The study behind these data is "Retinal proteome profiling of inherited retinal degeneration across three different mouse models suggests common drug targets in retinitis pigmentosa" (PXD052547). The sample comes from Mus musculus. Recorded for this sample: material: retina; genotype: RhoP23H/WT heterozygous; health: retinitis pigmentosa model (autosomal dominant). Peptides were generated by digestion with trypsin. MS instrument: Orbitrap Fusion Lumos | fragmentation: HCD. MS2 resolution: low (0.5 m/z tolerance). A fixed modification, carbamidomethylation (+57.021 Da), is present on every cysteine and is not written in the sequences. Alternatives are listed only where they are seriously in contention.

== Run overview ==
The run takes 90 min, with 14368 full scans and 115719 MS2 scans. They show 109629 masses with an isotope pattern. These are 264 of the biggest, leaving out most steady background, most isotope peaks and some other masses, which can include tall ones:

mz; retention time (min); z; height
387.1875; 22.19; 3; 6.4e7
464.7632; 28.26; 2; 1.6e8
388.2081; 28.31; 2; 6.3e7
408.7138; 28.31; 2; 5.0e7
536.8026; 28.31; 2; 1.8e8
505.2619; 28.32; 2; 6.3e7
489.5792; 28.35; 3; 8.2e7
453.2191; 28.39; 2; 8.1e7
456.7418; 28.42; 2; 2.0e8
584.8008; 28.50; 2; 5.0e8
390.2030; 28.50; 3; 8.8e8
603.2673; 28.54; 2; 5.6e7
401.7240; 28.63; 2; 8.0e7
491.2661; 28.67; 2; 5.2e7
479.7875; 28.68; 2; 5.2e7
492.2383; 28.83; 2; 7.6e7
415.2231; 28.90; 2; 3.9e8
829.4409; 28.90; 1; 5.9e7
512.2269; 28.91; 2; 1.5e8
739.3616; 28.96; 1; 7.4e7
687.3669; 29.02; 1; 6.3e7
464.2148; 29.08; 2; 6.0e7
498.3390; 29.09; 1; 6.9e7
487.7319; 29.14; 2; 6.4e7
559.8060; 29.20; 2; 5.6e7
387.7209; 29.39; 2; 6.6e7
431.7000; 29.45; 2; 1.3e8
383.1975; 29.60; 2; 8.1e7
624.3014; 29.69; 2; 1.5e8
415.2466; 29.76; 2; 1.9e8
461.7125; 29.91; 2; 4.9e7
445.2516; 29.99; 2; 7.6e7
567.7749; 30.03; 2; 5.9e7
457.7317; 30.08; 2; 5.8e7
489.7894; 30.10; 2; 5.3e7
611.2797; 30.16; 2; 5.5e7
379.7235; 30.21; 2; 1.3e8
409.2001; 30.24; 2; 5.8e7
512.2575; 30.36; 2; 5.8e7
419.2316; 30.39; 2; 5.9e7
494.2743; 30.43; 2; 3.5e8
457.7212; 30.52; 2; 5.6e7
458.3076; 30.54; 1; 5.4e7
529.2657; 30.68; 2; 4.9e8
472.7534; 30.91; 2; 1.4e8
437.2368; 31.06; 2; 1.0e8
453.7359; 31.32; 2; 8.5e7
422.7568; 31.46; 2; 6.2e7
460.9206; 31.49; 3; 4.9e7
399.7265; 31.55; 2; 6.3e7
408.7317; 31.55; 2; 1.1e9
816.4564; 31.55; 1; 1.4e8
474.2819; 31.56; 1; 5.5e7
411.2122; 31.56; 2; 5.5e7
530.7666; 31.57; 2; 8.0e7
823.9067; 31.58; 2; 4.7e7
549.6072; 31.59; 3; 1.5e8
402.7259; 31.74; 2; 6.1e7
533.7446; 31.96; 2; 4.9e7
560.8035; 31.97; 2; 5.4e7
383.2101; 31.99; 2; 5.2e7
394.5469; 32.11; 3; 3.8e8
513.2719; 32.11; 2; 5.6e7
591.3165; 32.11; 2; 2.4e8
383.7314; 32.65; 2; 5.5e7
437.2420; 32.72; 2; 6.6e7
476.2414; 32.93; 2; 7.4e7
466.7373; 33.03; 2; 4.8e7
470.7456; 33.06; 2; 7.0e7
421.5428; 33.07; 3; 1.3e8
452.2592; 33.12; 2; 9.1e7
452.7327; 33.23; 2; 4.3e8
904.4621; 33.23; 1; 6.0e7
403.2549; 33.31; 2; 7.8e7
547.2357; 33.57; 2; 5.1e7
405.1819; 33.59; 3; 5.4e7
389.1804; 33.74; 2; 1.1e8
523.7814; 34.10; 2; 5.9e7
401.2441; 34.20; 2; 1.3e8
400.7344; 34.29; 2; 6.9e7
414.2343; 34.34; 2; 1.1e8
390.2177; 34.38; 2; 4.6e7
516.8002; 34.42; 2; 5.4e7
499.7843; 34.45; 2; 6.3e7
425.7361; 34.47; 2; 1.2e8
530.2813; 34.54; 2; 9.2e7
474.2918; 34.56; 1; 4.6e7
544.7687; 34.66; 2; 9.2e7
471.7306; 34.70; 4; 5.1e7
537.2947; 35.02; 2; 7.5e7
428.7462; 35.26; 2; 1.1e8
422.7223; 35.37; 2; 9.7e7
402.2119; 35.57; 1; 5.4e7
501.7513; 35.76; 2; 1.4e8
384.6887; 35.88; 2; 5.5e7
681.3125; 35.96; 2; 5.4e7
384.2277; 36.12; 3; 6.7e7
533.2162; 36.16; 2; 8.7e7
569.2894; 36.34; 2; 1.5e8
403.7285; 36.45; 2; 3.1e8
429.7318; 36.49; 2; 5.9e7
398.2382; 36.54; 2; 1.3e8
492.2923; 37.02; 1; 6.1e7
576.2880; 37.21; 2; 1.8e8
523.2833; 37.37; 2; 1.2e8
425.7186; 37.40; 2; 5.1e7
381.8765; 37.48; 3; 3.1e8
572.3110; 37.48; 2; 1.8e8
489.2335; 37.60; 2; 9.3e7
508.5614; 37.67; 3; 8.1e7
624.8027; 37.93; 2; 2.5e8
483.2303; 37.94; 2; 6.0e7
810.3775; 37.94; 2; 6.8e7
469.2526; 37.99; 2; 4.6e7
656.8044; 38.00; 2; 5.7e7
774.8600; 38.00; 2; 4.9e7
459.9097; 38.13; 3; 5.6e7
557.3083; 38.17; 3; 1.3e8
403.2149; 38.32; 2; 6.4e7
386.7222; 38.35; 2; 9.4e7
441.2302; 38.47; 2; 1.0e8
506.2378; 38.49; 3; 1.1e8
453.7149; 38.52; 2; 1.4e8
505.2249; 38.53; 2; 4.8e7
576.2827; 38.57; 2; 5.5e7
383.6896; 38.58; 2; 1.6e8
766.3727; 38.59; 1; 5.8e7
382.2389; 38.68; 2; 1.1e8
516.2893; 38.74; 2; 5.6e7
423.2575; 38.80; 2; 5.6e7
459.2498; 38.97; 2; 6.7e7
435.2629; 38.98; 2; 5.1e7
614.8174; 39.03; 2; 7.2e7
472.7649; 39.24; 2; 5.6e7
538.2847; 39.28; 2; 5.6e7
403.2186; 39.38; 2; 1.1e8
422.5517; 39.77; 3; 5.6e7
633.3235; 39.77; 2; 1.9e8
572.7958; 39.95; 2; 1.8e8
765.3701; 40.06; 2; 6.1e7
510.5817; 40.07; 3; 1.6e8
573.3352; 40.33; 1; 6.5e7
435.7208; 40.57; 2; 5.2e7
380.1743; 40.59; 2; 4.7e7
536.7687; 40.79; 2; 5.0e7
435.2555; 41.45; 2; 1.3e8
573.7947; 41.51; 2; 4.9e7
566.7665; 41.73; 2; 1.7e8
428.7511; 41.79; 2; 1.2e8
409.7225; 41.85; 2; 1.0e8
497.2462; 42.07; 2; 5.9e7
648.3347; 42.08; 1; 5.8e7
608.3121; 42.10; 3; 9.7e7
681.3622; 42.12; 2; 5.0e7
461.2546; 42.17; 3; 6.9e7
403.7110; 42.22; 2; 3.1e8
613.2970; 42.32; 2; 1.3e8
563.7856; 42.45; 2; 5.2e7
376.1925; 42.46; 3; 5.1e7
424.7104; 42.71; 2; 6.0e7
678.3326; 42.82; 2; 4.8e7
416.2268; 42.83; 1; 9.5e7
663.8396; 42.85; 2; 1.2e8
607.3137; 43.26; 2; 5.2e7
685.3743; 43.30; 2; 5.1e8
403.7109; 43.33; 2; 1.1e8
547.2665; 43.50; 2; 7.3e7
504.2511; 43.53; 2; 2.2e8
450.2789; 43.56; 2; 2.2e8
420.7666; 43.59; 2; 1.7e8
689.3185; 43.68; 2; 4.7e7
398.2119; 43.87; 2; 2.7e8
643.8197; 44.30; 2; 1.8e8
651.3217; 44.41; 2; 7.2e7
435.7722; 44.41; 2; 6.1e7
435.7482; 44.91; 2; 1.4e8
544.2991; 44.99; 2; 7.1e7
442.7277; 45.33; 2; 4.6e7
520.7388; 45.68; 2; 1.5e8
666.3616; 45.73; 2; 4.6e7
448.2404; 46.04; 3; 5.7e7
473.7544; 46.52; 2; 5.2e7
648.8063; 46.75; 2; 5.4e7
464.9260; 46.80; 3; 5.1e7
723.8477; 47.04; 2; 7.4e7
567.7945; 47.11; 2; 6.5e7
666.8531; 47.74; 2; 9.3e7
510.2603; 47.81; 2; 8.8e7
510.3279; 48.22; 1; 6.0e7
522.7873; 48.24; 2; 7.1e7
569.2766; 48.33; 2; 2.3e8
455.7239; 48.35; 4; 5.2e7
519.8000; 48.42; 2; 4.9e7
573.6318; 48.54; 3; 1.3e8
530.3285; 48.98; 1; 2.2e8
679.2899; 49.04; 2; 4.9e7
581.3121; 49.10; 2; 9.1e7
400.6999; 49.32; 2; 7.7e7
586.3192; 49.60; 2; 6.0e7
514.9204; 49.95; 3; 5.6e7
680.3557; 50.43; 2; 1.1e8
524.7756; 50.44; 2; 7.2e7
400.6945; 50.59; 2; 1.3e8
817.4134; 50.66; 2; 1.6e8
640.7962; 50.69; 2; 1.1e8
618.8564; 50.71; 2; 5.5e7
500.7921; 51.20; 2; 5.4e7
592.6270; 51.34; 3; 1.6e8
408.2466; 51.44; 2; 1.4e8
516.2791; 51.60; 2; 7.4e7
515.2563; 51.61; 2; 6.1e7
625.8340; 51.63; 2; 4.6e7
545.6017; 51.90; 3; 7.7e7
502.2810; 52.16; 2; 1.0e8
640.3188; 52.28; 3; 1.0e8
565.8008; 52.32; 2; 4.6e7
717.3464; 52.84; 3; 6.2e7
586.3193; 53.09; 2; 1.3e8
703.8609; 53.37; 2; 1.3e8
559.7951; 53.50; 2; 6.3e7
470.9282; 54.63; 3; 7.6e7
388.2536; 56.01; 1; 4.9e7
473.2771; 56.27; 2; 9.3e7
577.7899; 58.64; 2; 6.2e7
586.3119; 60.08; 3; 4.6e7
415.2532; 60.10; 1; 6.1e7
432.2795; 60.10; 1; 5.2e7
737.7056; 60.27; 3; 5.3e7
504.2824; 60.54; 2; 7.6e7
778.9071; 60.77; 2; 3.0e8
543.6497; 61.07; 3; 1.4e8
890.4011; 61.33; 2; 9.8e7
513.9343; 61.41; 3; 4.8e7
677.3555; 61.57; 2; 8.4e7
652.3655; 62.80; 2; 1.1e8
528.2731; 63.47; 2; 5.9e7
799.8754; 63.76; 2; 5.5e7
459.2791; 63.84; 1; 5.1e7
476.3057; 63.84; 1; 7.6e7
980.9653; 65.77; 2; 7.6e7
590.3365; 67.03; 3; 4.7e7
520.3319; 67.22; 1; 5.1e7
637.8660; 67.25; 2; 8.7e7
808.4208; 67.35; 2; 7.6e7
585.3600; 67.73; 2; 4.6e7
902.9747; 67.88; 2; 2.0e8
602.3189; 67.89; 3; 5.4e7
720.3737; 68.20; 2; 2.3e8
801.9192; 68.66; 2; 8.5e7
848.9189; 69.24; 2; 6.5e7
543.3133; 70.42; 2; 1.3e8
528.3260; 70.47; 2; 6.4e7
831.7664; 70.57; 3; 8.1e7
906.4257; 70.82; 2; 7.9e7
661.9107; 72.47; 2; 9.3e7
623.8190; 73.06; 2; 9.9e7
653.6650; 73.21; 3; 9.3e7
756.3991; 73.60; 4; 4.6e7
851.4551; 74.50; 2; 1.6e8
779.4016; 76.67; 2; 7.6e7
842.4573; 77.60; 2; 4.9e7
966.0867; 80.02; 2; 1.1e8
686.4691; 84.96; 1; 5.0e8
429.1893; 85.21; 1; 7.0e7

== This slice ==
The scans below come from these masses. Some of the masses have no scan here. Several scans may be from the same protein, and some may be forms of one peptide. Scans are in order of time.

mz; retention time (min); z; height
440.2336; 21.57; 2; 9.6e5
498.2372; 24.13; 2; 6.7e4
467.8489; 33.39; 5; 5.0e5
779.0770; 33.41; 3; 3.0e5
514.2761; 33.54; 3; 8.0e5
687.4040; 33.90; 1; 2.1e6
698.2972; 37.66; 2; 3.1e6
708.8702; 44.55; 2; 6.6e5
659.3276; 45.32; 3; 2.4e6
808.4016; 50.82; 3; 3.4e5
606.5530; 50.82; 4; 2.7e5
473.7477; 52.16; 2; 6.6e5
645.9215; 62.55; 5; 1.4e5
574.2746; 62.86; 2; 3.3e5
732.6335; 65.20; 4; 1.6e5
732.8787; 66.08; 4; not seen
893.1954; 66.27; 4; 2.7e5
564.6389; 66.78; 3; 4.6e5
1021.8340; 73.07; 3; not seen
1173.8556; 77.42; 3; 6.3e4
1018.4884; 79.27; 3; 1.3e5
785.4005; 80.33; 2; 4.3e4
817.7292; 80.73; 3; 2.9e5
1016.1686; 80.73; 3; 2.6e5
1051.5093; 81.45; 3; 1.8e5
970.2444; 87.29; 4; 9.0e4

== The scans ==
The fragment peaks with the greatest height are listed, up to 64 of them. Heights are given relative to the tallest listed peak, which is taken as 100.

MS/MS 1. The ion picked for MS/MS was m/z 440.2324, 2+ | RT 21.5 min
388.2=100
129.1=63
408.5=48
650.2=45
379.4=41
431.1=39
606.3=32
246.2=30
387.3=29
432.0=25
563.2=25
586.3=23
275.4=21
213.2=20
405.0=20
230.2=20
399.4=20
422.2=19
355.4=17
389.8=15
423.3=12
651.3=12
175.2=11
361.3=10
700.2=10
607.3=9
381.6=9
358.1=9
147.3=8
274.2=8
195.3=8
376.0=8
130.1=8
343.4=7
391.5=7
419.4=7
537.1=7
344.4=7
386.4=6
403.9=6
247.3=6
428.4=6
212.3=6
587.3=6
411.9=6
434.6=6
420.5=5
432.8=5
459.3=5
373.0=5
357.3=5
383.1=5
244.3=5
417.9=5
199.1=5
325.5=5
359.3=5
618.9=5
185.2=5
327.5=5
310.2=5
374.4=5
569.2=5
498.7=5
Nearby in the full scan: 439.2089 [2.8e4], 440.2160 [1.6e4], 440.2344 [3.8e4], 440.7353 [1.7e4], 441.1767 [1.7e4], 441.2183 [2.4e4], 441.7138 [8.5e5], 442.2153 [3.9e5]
Suggested sequence: KTMDEKK - probable
Fragment matches: y1 = 147.3; y2 = 275.4; y5 = 650.2; b2 = 230.2; b3 = 361.3; y1-18 = 129.1; y3-17 = 387.3; b2-18 = 212.3; b2-17 = 213.2; b3-18 = 343.4; b4-17 = 459.3; prec-18^2+ = 431.1; y5 M+1 = 651.3

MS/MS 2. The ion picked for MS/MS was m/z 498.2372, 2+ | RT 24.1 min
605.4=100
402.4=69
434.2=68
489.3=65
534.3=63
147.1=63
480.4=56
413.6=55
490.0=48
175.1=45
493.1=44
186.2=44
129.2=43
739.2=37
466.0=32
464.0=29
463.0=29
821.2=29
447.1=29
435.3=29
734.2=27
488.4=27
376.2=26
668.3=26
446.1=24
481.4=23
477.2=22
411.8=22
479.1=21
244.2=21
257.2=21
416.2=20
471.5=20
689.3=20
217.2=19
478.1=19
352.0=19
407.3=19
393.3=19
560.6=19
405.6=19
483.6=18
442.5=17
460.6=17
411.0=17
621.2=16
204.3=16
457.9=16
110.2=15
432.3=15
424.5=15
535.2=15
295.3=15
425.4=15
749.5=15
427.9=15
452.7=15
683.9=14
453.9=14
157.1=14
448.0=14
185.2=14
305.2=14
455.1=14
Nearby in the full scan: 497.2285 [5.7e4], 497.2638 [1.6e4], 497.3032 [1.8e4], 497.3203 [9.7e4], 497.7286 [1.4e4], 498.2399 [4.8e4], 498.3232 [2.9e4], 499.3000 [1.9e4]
Suggested sequence: SSSEASAAASK - confident
Fragment matches: y3 = 305.2; y4 = 376.2; y5 = 447.1; y6 = 534.3; y7 = 605.4; y8 = 734.2; y9 = 821.2; b2 = 175.1; y1-18 = 129.2; b2-18 = 157.1; y1 or a2 = 147.1; prec-18^2+ = 489.3; prec-17^2+ = 490.0; y6 M+1 = 535.2

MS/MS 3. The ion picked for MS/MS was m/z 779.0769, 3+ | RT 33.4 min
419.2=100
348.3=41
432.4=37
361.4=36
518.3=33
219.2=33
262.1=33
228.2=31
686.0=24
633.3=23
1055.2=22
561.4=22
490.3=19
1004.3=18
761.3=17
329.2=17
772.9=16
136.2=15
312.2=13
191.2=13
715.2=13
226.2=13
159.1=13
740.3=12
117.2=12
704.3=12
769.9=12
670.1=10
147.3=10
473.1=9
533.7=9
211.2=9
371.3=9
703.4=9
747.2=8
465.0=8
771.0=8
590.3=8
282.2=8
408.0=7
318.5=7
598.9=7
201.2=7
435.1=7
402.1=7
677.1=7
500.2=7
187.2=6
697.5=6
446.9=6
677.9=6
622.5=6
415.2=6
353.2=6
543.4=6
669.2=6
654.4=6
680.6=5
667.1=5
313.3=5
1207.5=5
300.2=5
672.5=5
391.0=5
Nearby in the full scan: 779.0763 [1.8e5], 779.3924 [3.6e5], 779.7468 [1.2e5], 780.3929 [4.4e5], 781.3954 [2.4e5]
Suggested sequence: VQTPQSPHQHPVAPGAIADKEK - probable
Fragment matches: y1 = 147.3; y5 = 590.3; y6 = 703.4; y9^2+ = 465.0; y10^2+ = 500.2; y13^2+ = 667.1; y15^3+ = 533.7; y19^2+ = 1004.3; y19^3+ = 670.1; b2 = 228.2; b3 = 329.2; b13^2+ = 704.3; b2-17 = 211.2; b3-17 = 312.2

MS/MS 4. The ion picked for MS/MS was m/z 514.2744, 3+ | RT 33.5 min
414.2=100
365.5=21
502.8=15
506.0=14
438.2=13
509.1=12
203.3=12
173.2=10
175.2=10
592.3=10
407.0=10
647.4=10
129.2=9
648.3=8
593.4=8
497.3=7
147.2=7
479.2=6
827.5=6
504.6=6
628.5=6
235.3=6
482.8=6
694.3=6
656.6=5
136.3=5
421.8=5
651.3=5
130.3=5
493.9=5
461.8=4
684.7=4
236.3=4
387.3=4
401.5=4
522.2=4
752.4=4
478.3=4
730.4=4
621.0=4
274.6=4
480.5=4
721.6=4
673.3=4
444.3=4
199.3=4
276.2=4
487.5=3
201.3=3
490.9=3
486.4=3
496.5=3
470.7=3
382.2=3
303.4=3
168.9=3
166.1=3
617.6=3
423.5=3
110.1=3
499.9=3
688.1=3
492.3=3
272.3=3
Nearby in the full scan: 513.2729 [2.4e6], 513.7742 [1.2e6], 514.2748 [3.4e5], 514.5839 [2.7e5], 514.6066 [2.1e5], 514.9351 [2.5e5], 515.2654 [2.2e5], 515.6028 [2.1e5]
Suggested sequence: PTAPALMQHIDAFK with an M+1 precursor - unlikely
Fragment matches: y1 = 147.2; y6 = 730.4; b2 = 199.3; b5 = 438.2; y1-18 = 129.2; y3 or y6^2+ = 365.5; imm. H = 110.1

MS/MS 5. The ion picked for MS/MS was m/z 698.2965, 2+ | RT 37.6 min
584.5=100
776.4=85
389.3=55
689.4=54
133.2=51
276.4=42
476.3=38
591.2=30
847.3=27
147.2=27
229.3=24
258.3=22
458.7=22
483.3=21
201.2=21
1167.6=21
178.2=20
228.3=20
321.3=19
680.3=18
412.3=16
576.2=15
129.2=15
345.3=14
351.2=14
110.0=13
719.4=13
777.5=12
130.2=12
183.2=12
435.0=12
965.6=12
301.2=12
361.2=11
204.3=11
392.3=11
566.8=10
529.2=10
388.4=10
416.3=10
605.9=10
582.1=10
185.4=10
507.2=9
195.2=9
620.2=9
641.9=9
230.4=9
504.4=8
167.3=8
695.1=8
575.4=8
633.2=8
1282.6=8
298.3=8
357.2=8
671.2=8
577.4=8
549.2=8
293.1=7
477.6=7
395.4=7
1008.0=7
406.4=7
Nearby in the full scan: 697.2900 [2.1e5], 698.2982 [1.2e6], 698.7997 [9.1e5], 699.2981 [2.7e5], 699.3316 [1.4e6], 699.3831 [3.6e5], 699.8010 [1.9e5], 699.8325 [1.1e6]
Suggested sequence: LDCCAGQDSLEK - confident
Fragment matches: y1 = 147.2; y2 = 276.4; y4 = 476.3; y5 = 591.2; y6 = 719.4; y7 = 776.4; y8 = 847.3; y9^2+ = 504.4; y10 = 1167.6; y10^2+ = 584.5; y11 = 1282.6; y11^2+ = 641.9; b2 = 229.3; b4 = 549.2; b5 = 620.2; y1-18 = 129.2; y2-18 = 258.3; a2 = 201.2; a3 = 361.2; y3 or b3 = 389.3; prec-18^2+ = 689.4; y7 M+1 = 777.5

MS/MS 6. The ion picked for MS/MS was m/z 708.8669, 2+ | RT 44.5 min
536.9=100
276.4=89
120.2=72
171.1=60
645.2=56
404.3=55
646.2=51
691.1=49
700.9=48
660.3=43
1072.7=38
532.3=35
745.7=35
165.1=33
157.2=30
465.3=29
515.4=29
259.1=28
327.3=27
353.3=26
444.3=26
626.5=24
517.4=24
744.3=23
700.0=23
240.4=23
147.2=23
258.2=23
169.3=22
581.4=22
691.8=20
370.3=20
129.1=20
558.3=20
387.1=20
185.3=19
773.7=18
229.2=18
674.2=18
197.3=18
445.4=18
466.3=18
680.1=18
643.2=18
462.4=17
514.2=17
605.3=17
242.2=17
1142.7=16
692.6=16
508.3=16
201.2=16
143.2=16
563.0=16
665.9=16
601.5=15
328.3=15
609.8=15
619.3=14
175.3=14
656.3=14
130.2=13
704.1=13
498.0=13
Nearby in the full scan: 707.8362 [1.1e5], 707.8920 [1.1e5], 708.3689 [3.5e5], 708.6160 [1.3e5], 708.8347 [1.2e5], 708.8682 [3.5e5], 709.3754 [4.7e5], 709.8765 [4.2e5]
Suggested sequence: VASSPVMVSNPATR with an M+1 precursor - unlikely; else VASSPVMVSN(+0.98)PATR - unlikely
Fragment matches, assuming the first: y4 = 444.3; y5 = 558.3; y6 = 645.2; y7 = 744.3; b2 = 171.1; b3 = 258.2; y2-17 = 259.1; a2 = 143.2

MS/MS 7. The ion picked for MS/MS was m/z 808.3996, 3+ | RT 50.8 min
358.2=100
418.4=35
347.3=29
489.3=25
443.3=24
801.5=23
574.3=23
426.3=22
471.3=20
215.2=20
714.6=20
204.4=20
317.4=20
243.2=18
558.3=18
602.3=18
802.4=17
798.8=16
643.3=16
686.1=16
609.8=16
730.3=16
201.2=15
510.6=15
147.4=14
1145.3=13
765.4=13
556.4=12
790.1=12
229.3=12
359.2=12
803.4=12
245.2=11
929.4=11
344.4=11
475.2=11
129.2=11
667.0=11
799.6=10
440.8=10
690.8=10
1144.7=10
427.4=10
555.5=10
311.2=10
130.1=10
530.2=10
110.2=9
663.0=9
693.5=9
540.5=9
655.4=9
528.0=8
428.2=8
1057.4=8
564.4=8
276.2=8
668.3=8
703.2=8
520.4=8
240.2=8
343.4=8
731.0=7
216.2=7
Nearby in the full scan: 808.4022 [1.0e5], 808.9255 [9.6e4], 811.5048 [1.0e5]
Suggested sequence: ERPSSCCAAAGALLQHASPAALGK - confident
Fragment matches: y1 = 147.4; y2 = 204.4; y3 = 317.4; y6 = 556.4; y8 = 714.6; y15^2+ = 703.2; b8^2+ = 475.2; b5-17 = 540.5; imm. H = 110.2

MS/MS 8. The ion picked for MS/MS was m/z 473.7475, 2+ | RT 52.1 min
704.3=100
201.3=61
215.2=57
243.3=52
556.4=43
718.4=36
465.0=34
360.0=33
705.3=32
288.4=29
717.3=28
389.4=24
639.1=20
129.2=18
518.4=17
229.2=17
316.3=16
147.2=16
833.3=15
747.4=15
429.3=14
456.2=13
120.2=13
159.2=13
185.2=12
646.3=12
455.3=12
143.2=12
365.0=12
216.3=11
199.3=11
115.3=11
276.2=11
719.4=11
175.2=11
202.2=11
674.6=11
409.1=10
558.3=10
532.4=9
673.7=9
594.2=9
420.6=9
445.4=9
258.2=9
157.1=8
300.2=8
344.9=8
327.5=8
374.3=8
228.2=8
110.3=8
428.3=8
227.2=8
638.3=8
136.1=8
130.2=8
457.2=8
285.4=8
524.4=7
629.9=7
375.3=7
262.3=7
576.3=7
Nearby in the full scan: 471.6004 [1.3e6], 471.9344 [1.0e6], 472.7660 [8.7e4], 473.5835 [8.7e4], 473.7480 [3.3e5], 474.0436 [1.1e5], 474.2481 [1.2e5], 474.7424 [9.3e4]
Suggested sequence: IEWELEK - probable
Fragment matches: y1 = 147.2; y2 = 276.2; y3 = 389.4; y4 = 518.4; y5 = 704.3; y6 = 833.3; b2 = 243.3; b3 = 429.3; b4 = 558.3; y1-18 = 129.2; y2-18 = 258.2; a2 = 215.2; prec-18^2+ = 465.0; imm. W = 159.2; y5 M+1 = 705.3

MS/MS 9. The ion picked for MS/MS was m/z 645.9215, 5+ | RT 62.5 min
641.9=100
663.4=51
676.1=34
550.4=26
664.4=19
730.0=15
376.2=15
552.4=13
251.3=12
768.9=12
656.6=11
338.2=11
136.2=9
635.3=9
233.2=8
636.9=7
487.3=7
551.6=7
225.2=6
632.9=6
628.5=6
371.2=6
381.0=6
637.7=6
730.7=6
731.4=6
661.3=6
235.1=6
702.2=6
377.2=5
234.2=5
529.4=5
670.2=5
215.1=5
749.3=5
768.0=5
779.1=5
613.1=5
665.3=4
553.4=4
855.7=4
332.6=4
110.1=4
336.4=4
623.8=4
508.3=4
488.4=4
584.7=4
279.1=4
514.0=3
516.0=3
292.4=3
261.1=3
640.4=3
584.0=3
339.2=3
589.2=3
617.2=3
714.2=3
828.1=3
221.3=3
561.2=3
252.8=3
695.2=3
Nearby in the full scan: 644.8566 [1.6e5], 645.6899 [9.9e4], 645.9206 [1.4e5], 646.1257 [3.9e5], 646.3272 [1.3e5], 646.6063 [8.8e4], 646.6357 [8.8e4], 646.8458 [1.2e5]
Suggested sequence: HSLPDLPYDYGALEPHIN(+0.98)AQIMQLHHSK - possible; else HSLPDLPYDYGALEPHINAQIMQLHHSK with an M+1 precursor - unlikely; else HSLPDLPYDYGALEPHINAQ(+0.98)IMQLHHSK - unlikely
Fragment matches, assuming the first: y3 = 371.2; y4 = 508.3; y14^2+ = 828.1; y18^3+ = 676.1; b2 = 225.2; b3 = 338.2; b5 = 550.4; b6 = 663.4; y14^3+ or y9-18^2+ = 552.4; b12-18^2+ or y17^3+ = 656.6; imm. Y = 136.2; b5 M+1 = 551.6; b6 M+1 = 664.4

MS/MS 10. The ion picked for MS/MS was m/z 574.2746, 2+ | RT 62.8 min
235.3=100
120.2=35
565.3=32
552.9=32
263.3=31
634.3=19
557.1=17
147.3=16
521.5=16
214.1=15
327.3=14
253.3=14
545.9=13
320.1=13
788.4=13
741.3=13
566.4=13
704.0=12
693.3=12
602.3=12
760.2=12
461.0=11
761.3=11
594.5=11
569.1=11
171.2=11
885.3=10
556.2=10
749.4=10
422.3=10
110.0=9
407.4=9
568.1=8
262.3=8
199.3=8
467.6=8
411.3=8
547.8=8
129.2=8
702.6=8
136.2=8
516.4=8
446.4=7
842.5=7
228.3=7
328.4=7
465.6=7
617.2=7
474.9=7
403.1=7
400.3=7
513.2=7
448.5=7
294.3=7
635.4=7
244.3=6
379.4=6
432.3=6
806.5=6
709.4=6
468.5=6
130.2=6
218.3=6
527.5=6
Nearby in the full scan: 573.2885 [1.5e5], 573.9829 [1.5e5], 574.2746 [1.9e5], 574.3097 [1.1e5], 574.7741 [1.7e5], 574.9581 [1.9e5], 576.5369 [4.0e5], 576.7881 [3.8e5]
Suggested sequence: DFGSFEK(+43.01)FK - probable
Fragment matches: y1 = 147.3; y2 = 294.3; y4 = 594.5; b2 = 263.3; b4 = 407.4; y1-18 = 129.2; y3-17 = 448.5; a2 = 235.3; prec-18^2+ = 565.3; imm. F = 120.2

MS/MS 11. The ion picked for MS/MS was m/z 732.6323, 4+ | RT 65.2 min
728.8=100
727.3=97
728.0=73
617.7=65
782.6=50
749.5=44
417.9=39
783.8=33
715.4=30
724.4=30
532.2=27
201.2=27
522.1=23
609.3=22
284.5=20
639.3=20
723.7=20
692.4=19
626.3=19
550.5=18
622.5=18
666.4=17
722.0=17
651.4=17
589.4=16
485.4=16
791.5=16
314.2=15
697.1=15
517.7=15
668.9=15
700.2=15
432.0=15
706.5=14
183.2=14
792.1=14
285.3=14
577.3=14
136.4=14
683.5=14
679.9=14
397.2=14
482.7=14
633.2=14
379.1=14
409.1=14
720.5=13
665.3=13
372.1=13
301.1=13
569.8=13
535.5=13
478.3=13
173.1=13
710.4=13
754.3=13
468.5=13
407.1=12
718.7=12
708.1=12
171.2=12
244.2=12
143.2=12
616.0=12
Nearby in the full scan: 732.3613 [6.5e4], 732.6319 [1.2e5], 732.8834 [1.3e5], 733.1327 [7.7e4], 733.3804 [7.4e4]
Suggested sequence: AVVHAVDGIAENGIQPLSSSEVDELIHK - confident
Fragment matches: y3 = 397.2; y5 = 639.3; y6 = 754.3; y14^2+ = 791.5; b2 = 171.2; b5 = 478.3; b6 = 577.3; b7 = 692.4; b8 = 749.5; b9^2+ = 432.0; b13^2+ = 617.7; y20^3+ or y13^2+ = 727.3

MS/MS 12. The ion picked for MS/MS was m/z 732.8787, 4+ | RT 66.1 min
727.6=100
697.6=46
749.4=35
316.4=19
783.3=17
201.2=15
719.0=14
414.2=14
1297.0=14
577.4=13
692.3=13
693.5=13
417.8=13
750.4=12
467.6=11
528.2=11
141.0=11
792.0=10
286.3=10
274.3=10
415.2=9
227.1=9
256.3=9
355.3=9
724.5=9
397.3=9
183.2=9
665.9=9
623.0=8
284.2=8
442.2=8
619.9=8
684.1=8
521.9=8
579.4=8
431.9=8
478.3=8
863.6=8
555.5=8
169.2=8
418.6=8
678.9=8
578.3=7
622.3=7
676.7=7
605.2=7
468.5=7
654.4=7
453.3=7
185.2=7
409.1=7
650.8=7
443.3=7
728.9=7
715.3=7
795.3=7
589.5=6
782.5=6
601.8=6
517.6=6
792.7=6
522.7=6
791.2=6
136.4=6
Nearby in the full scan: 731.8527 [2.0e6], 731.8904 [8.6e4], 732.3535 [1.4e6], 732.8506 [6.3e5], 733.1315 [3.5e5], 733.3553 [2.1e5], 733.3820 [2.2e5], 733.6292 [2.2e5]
Relative to scan 11, the neutral mass is about 0.99 Da heavier. The peaks in common include that scan's b5, b6, b7, b8, b9^2+ and y3.
Suggested sequence: AVVHAVDGIAEN(+0.98)GIQPLSSSEVDELIHK - possible; else AVVHAVDGIAENGIQ(+0.98)PLSSSEVDELIHK - unlikely
Fragment matches, assuming the first: y2 = 284.2; y3 = 397.3; y12^2+ = 678.9; y14^3+ = 528.2; b5 = 478.3; b6 = 577.4; b7 = 692.3; b8 = 749.4; b9^2+ = 431.9; b10^2+ = 467.6; b12^2+ = 589.5; y14-18^2+ = 782.5; y20^3+ or y13^2+ = 727.6; b8 M+1 = 750.4

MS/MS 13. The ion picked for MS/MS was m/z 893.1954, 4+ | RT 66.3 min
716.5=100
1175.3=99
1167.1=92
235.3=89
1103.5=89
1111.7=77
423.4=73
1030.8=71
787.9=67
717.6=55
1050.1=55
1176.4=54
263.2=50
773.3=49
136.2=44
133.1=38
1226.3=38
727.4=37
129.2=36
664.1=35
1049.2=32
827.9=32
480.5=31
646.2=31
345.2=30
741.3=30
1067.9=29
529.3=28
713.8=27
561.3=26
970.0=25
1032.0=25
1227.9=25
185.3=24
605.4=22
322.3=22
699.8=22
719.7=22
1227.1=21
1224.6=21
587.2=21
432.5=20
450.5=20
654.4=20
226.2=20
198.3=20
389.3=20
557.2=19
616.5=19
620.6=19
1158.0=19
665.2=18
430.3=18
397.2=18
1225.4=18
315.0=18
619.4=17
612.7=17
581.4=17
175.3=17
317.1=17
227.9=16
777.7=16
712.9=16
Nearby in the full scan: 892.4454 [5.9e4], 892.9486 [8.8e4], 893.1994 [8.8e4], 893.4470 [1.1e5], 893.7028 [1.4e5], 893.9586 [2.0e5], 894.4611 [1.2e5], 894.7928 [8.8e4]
Suggested sequence: VYCGPSPSCLVQSSSLSNAHIDYTTKPAIIFR with an M+1 precursor - likely; else VYCGPSPSCLVQSSSLSN(+0.98)AHIDYTTKPAIIFR - unlikely
Fragment matches, assuming the first: y1 = 175.3; y2 = 322.3; y5 = 619.4; y6 = 716.5; y10^2+ = 605.4; y12^2+ = 719.7; y16^3+ = 616.5; y17^3+ = 654.4; y19^2+ = 1067.9; y20^3+ = 741.3; y21^2+ = 1175.3; y22^2+ = 1224.6; y28^3+ = 1030.8; b2 = 263.2; a2 = 235.3; imm. Y = 136.2; y6 M+1 = 717.6

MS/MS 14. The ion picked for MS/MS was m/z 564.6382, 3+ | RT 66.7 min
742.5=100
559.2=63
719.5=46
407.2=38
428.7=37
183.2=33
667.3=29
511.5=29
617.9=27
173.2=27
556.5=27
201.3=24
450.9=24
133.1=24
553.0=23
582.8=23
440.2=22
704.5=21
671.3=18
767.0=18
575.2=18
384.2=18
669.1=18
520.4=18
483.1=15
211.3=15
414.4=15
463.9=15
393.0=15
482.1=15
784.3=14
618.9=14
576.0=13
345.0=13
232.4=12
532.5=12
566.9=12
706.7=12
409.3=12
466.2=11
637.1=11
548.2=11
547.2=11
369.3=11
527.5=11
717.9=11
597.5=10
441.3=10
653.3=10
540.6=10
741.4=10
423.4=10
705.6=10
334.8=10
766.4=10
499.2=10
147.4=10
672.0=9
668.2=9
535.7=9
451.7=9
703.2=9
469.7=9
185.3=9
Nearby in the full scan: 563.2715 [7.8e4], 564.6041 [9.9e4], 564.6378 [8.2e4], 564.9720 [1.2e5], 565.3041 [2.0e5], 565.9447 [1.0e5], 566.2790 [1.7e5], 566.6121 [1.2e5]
Suggested sequence: CPSIAAAIAAVNALHGR - confident
Fragment matches: y3 = 369.3; y4 = 482.1; y6 = 667.3; y13^2+ = 617.9; y15^2+ = 717.9; b3 = 345.0; b7 = 671.3; b8 = 784.3; b10^2+ = 463.9; b4-18 = 440.2; y10^2+ or y16^3+ = 511.5; b7-18 or b14-18^2+ = 653.3; y7 or y16^2+ = 766.4; y6 M+1 = 668.2

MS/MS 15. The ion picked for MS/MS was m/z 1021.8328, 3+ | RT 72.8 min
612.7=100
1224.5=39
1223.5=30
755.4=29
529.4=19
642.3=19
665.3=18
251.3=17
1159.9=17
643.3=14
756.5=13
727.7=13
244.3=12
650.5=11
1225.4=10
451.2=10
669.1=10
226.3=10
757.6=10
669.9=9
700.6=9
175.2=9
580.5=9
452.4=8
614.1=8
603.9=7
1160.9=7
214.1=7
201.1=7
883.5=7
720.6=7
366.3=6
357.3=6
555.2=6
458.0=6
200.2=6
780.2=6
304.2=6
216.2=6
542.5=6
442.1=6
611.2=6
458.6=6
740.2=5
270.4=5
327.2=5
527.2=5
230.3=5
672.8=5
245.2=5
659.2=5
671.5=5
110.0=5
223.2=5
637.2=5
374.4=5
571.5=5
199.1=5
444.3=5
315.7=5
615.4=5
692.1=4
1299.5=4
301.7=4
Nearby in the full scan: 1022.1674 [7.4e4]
Suggested sequence: HLDYLIQATN(+0.98)ETNVNIPQM(+15.99)ADTLFER - possible; else HLDYLIQATNETNVNIPQ(+0.98)M(+15.99)ADTLFER - unlikely; else HLDYLIQATNETNVNIPQM(+15.99)ADTLFER with an M+1 precursor - unlikely; else HLDYLIQATNETNVN(+0.98)IPQM(+15.99)ADTLFER - unlikely
Fragment matches, assuming the first: y1 = 175.2; y2 = 304.2; y3 = 451.2; y3^2+ = 226.3; y5 = 665.3; y6 = 780.2; y10 = 1223.5; y10^2+ = 612.7; y11^2+ = 669.1; b2 = 251.3; b3 = 366.3; b4 = 529.4; b5 = 642.3; b6 = 755.4; b7 = 883.5; b11 = 1299.5; b11^2+ = 650.5; a2 = 223.2; b6 M+1 = 756.5

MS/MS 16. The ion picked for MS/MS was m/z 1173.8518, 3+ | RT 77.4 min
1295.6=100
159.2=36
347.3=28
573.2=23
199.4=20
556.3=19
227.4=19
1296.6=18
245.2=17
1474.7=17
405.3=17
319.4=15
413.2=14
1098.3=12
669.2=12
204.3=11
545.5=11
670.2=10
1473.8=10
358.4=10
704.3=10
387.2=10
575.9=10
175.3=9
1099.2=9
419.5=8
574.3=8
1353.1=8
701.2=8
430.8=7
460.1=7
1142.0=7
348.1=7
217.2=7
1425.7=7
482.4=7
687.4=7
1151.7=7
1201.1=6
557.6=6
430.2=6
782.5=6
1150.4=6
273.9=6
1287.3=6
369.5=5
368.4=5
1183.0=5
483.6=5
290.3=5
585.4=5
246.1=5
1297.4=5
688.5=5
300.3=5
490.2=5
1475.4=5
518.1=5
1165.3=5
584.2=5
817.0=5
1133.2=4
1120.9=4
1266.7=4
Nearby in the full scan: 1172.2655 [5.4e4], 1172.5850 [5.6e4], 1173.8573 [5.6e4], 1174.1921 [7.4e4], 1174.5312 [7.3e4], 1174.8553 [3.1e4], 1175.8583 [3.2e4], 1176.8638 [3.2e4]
Suggested sequence: unknown

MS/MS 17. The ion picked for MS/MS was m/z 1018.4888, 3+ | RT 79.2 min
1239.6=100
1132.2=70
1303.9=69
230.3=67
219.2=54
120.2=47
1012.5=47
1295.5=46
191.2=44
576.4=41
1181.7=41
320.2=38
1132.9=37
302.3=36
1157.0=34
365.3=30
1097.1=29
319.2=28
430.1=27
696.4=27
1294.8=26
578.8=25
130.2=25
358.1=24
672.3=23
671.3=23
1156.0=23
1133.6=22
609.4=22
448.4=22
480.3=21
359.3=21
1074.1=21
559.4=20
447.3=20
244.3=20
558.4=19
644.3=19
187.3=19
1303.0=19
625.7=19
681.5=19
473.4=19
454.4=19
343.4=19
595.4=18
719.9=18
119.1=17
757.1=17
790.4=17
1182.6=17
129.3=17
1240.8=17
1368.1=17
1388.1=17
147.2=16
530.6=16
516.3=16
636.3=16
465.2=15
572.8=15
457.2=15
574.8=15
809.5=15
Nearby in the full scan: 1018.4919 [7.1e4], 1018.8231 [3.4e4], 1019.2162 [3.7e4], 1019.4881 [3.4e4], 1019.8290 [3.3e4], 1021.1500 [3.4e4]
Suggested sequence: AFTQQDVATFSELTGDANPLHLSEDFAK with an M+1 precursor - likely; else AFTQQDVATFSELTGDAN(+0.98)PLHLSEDFAK - unlikely
Fragment matches, assuming the first: y1 = 147.2; y3 = 365.3; y4 = 480.3; y5 = 609.4; y6 = 696.4; y7 = 809.5; y9^2+ = 530.6; y21^2+ = 1132.2; y22^2+ = 1181.7; y23^2+ = 1239.6; b2 = 219.2; b3 = 320.2; b4 = 448.4; b5 = 576.4; b7 = 790.4; y1-18 = 129.3; y1-17 = 130.2; b5-18 = 558.4; b5-17 = 559.4; a2 = 191.2; prec-18^3+ = 1012.5; imm. F = 120.2

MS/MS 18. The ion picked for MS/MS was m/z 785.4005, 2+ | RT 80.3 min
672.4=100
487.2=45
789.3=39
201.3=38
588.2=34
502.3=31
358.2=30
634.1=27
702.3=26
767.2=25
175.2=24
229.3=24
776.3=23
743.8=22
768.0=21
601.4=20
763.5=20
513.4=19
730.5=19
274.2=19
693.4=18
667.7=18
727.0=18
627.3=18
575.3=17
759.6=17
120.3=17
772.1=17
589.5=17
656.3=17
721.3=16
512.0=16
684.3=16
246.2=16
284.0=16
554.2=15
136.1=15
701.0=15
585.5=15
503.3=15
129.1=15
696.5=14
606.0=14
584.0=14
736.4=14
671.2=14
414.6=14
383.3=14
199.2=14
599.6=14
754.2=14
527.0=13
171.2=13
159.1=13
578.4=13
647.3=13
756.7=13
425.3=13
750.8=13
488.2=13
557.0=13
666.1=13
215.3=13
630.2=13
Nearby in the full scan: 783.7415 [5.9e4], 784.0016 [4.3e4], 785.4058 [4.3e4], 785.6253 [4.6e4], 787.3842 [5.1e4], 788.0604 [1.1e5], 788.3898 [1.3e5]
Suggested sequence: DLEEFFSTVGK(+43.01)VR - probable
Fragment matches: y1 = 175.2; y2 = 274.2; y4 = 502.3; y5 = 601.4; y6 = 702.3; y7 = 789.3; b2 = 229.3; b3 = 358.2; b4 = 487.2; b5 = 634.1; a2 = 201.3; b4 M+1 = 488.2

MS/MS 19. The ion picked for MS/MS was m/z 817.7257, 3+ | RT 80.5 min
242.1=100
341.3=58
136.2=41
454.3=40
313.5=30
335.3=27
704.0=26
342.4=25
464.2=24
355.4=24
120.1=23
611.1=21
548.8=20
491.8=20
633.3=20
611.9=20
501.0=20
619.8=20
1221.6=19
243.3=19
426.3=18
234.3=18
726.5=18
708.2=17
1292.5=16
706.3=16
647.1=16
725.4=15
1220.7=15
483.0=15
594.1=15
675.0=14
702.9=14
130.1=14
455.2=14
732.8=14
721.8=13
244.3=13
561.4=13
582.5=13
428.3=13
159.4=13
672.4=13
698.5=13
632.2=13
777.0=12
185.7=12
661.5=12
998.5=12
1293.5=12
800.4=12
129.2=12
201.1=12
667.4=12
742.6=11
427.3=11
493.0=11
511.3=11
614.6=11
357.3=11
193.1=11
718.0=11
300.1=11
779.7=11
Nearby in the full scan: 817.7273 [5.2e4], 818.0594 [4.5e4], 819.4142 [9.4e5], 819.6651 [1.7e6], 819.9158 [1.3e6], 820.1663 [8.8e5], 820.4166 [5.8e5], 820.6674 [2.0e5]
Suggested sequence: GALVLGYEGWLAGYQM(+15.99)NFETSK with an M+1 precursor - unlikely; else GALVLGYEGWLAGYQ(+0.98)M(+15.99)NFETSK - unlikely; else GALVLGYEGWLAGYQM(+15.99)N(+0.98)FETSK - unlikely
Fragment matches, assuming the first: y3 = 335.3; y4 = 464.2; y6 = 725.4; y8^2+ = 501.0; y9^2+ = 582.5; y10 = 1220.7; y12^2+ = 702.9; b3 = 242.1; b4 = 341.3; b5 = 454.3; b6 = 511.3; y1-17 = 130.1; b2 or y1-18 = 129.2; y10^2+ or y5 = 611.1; imm. F = 120.1; imm. Y = 136.2; b5 M+1 = 455.2

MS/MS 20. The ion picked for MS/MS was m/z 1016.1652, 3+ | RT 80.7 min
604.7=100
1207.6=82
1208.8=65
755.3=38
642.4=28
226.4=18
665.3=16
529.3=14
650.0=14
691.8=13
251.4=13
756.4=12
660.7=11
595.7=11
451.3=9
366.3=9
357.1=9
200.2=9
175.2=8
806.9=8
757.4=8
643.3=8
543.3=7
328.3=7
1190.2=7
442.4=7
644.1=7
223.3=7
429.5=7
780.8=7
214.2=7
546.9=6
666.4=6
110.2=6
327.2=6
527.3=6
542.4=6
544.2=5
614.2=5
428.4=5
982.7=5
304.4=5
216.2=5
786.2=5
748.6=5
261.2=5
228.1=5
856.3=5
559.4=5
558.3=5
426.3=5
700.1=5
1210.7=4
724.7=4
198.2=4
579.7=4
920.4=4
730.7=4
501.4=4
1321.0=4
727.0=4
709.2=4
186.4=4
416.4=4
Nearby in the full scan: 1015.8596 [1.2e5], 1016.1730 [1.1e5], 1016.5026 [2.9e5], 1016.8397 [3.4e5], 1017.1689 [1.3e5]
Suggested sequence: HLDYLIQATNETNVNIPQMADTLFER - confident
Fragment matches: y1 = 175.2; y3 = 451.3; y3^2+ = 226.4; y5 = 665.3; y7^2+ = 426.3; y10 = 1207.6; y10^2+ = 604.7; b2 = 251.4; b3 = 366.3; b4 = 529.3; b5 = 642.4; b6 = 755.3; b7^2+ = 442.4; b11^2+ = 650.0; b14^2+ = 806.9; a2 = 223.3; b5 M+1 = 643.3; y5 M+1 = 666.4; b6 M+1 = 756.4

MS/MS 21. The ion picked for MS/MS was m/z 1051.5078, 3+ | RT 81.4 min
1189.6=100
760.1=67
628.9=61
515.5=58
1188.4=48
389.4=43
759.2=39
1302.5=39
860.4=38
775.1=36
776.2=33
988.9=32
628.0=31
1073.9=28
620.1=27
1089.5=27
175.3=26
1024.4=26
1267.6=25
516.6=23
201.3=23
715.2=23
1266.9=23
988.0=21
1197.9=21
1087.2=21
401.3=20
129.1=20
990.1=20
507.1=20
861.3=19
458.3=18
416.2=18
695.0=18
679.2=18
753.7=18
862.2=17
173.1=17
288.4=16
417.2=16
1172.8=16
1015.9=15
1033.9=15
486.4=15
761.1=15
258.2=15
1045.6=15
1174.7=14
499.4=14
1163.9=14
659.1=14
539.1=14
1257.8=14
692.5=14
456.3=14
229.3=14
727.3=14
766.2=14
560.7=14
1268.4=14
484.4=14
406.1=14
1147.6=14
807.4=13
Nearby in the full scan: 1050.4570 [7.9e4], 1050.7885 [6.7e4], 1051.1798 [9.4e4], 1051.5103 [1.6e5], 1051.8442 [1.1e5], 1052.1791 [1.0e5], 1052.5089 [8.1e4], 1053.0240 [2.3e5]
Suggested sequence: LDCCAGQDSLEKQEESITVQTMINILR with an M+1 precursor - likely; else LDCCAGQDSLEKQ(+0.98)EESITVQTMINILR - unlikely
Fragment matches, assuming the first: y1 = 175.3; y2 = 288.4; y3 = 401.3; y4 = 515.5; y4^2+ = 258.2; y7 = 860.4; y8 = 988.9; y12^2+ = 695.0; y22^2+ = 1266.9; y23^2+ = 1302.5; b2 = 229.3; b3 = 389.4; b5 = 620.1; b13^2+ = 753.7; y22-18^2+ = 1257.8; a2 or y3^2+ = 201.3; y13^2+ or y6 = 759.2; y10 or b21-18^2+ = 1188.4; y4 M+1 = 516.6; y7 M+1 = 861.3; y8 M+1 = 990.1

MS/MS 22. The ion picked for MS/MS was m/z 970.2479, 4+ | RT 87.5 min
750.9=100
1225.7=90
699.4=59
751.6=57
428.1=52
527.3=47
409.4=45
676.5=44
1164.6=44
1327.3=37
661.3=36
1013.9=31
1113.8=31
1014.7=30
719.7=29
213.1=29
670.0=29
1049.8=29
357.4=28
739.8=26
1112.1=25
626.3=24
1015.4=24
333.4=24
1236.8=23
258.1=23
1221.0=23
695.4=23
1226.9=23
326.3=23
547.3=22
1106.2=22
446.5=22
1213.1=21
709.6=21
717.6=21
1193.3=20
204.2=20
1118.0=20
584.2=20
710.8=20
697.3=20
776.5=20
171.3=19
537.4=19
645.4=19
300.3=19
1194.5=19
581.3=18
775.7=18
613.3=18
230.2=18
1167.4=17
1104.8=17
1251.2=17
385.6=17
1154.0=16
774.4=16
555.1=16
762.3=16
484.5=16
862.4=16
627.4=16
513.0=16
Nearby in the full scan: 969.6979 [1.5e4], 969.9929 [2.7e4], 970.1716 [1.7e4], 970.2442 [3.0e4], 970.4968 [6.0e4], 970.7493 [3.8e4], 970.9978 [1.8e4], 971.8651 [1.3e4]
Suggested sequence: VAEQVGIDKGDIPDLTQAPSSLMETLEQHLNTLEGK with an M+1 precursor - likely; else VAEQVGIDKGDIPDLTQ(+0.98)APSSLMETLEQHLNTLEGK - unlikely; else VAEQVGIDKGDIPDLTQAPSSLMETLEQ(+0.98)HLNTLEGK - unlikely
Fragment matches, assuming the first: y2 = 204.2; y3 = 333.4; y4 = 446.5; y5 = 547.3; y6 = 661.3; y7 = 774.4; y18^2+ = 1013.9; y18^3+ = 676.5; y19^2+ = 1049.8; y20^2+ = 1113.8; y22^2+ = 1221.0; b2 = 171.3; b3 = 300.3; b4 = 428.1; b5 = 527.3; b6 = 584.2; b7 = 697.3; b12 = 1225.7; b12^2+ = 613.3; b14^2+ = 719.7; b22^2+ = 1118.0

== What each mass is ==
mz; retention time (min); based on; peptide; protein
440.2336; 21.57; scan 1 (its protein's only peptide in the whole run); KTMDEKK; Ccdc39 (rests on one peptide)
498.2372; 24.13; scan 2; SSSEASAAASK; Iqsec3
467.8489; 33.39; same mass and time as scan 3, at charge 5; VQTPQSPHQHPVAPGAIADKEK; Iqsec3
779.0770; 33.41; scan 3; VQTPQSPHQHPVAPGAIADKEK; Iqsec3
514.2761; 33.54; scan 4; PTAPALMQHIDAFK with an M+1 precursor (only a guess); -
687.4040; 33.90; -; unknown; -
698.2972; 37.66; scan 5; LDCCAGQDSLEK; Scrn1
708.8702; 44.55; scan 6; VASSPVMVSNPATR with an M+1 precursor (only a guess); Hcfc1, if the peptide is right
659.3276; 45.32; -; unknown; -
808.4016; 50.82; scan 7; ERPSSCCAAAGALLQHASPAALGK; Iqsec3
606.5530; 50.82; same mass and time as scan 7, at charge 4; ERPSSCCAAAGALLQHASPAALGK; Iqsec3
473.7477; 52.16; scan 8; IEWELEK; Iqsec3
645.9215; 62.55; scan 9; HSLPDLPYDYGALEPHIN(+0.98)AQIMQLHHSK (modification uncertain); Sod2
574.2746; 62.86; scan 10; DFGSFEK(+43.01)FK; Sod2
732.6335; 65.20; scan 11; AVVHAVDGIAENGIQPLSSSEVDELIHK; a variant or close relative of Palm
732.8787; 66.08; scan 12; AVVHAVDGIAEN(+0.98)GIQPLSSSEVDELIHK (uncertain); a variant or close relative of Palm, if the peptide is right
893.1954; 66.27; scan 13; VYCGPSPSCLVQSSSLSNAHIDYTTKPAIIFR with an M+1 precursor (uncertain); Hcfc1
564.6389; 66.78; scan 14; CPSIAAAIAAVNALHGR; Rbm39
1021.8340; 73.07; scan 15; HLDYLIQATN(+0.98)ETNVNIPQM(+15.99)ADTLFER (modification uncertain); Snap91
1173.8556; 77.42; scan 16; unknown; -
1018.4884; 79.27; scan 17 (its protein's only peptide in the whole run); AFTQQDVATFSELTGDANPLHLSEDFAK with an M+1 precursor (uncertain); Rpp14 (rests on one peptide)
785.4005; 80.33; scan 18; DLEEFFSTVGK(+43.01)VR; Rbm39
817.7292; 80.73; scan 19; GALVLGYEGWLAGYQM(+15.99)NFETSK with an M+1 precursor (modification uncertain); Vdac1
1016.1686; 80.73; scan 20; HLDYLIQATNETNVNIPQMADTLFER; Snap91
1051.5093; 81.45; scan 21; LDCCAGQDSLEKQEESITVQTMINILR with an M+1 precursor (modification uncertain); Scrn1
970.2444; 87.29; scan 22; VAEQVGIDKGDIPDLTQAPSSLMETLEQHLNTLEGK with an M+1 precursor (modification uncertain); Snap91

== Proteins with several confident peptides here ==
- Scans 2, 3, 7 and 8: 4 peptides of IQ motif and SEC7 domain-containing protein 3 (Iqsec3, Q3TES0). These scans cover residues 127-172, 613-623 and 993-999 of its 1195 residues.
- Scans 5 and 21: 2 peptides of Secernin-1 (Scrn1, Q9CZC8). These scans cover residues 233-259 of its 414 residues.
- Scans 9 and 10: 2 peptides of Superoxide dismutase [Mn], mitochondrial (Sod2, P09671). These scans cover residues 26-53 and 124-132 of its 222 residues.
- Scans 14 and 18: 2 peptides of RNA-binding protein 39 (Rbm39, Q8VH51). These scans cover residues 168-180 and 478-494 of its 530 residues.
- Scans 15, 20 and 22: 2 peptides of Clathrin coat assembly protein AP180 (Snap91, Q61548). These scans cover residues 41-66 and 253-288 of its 901 residues.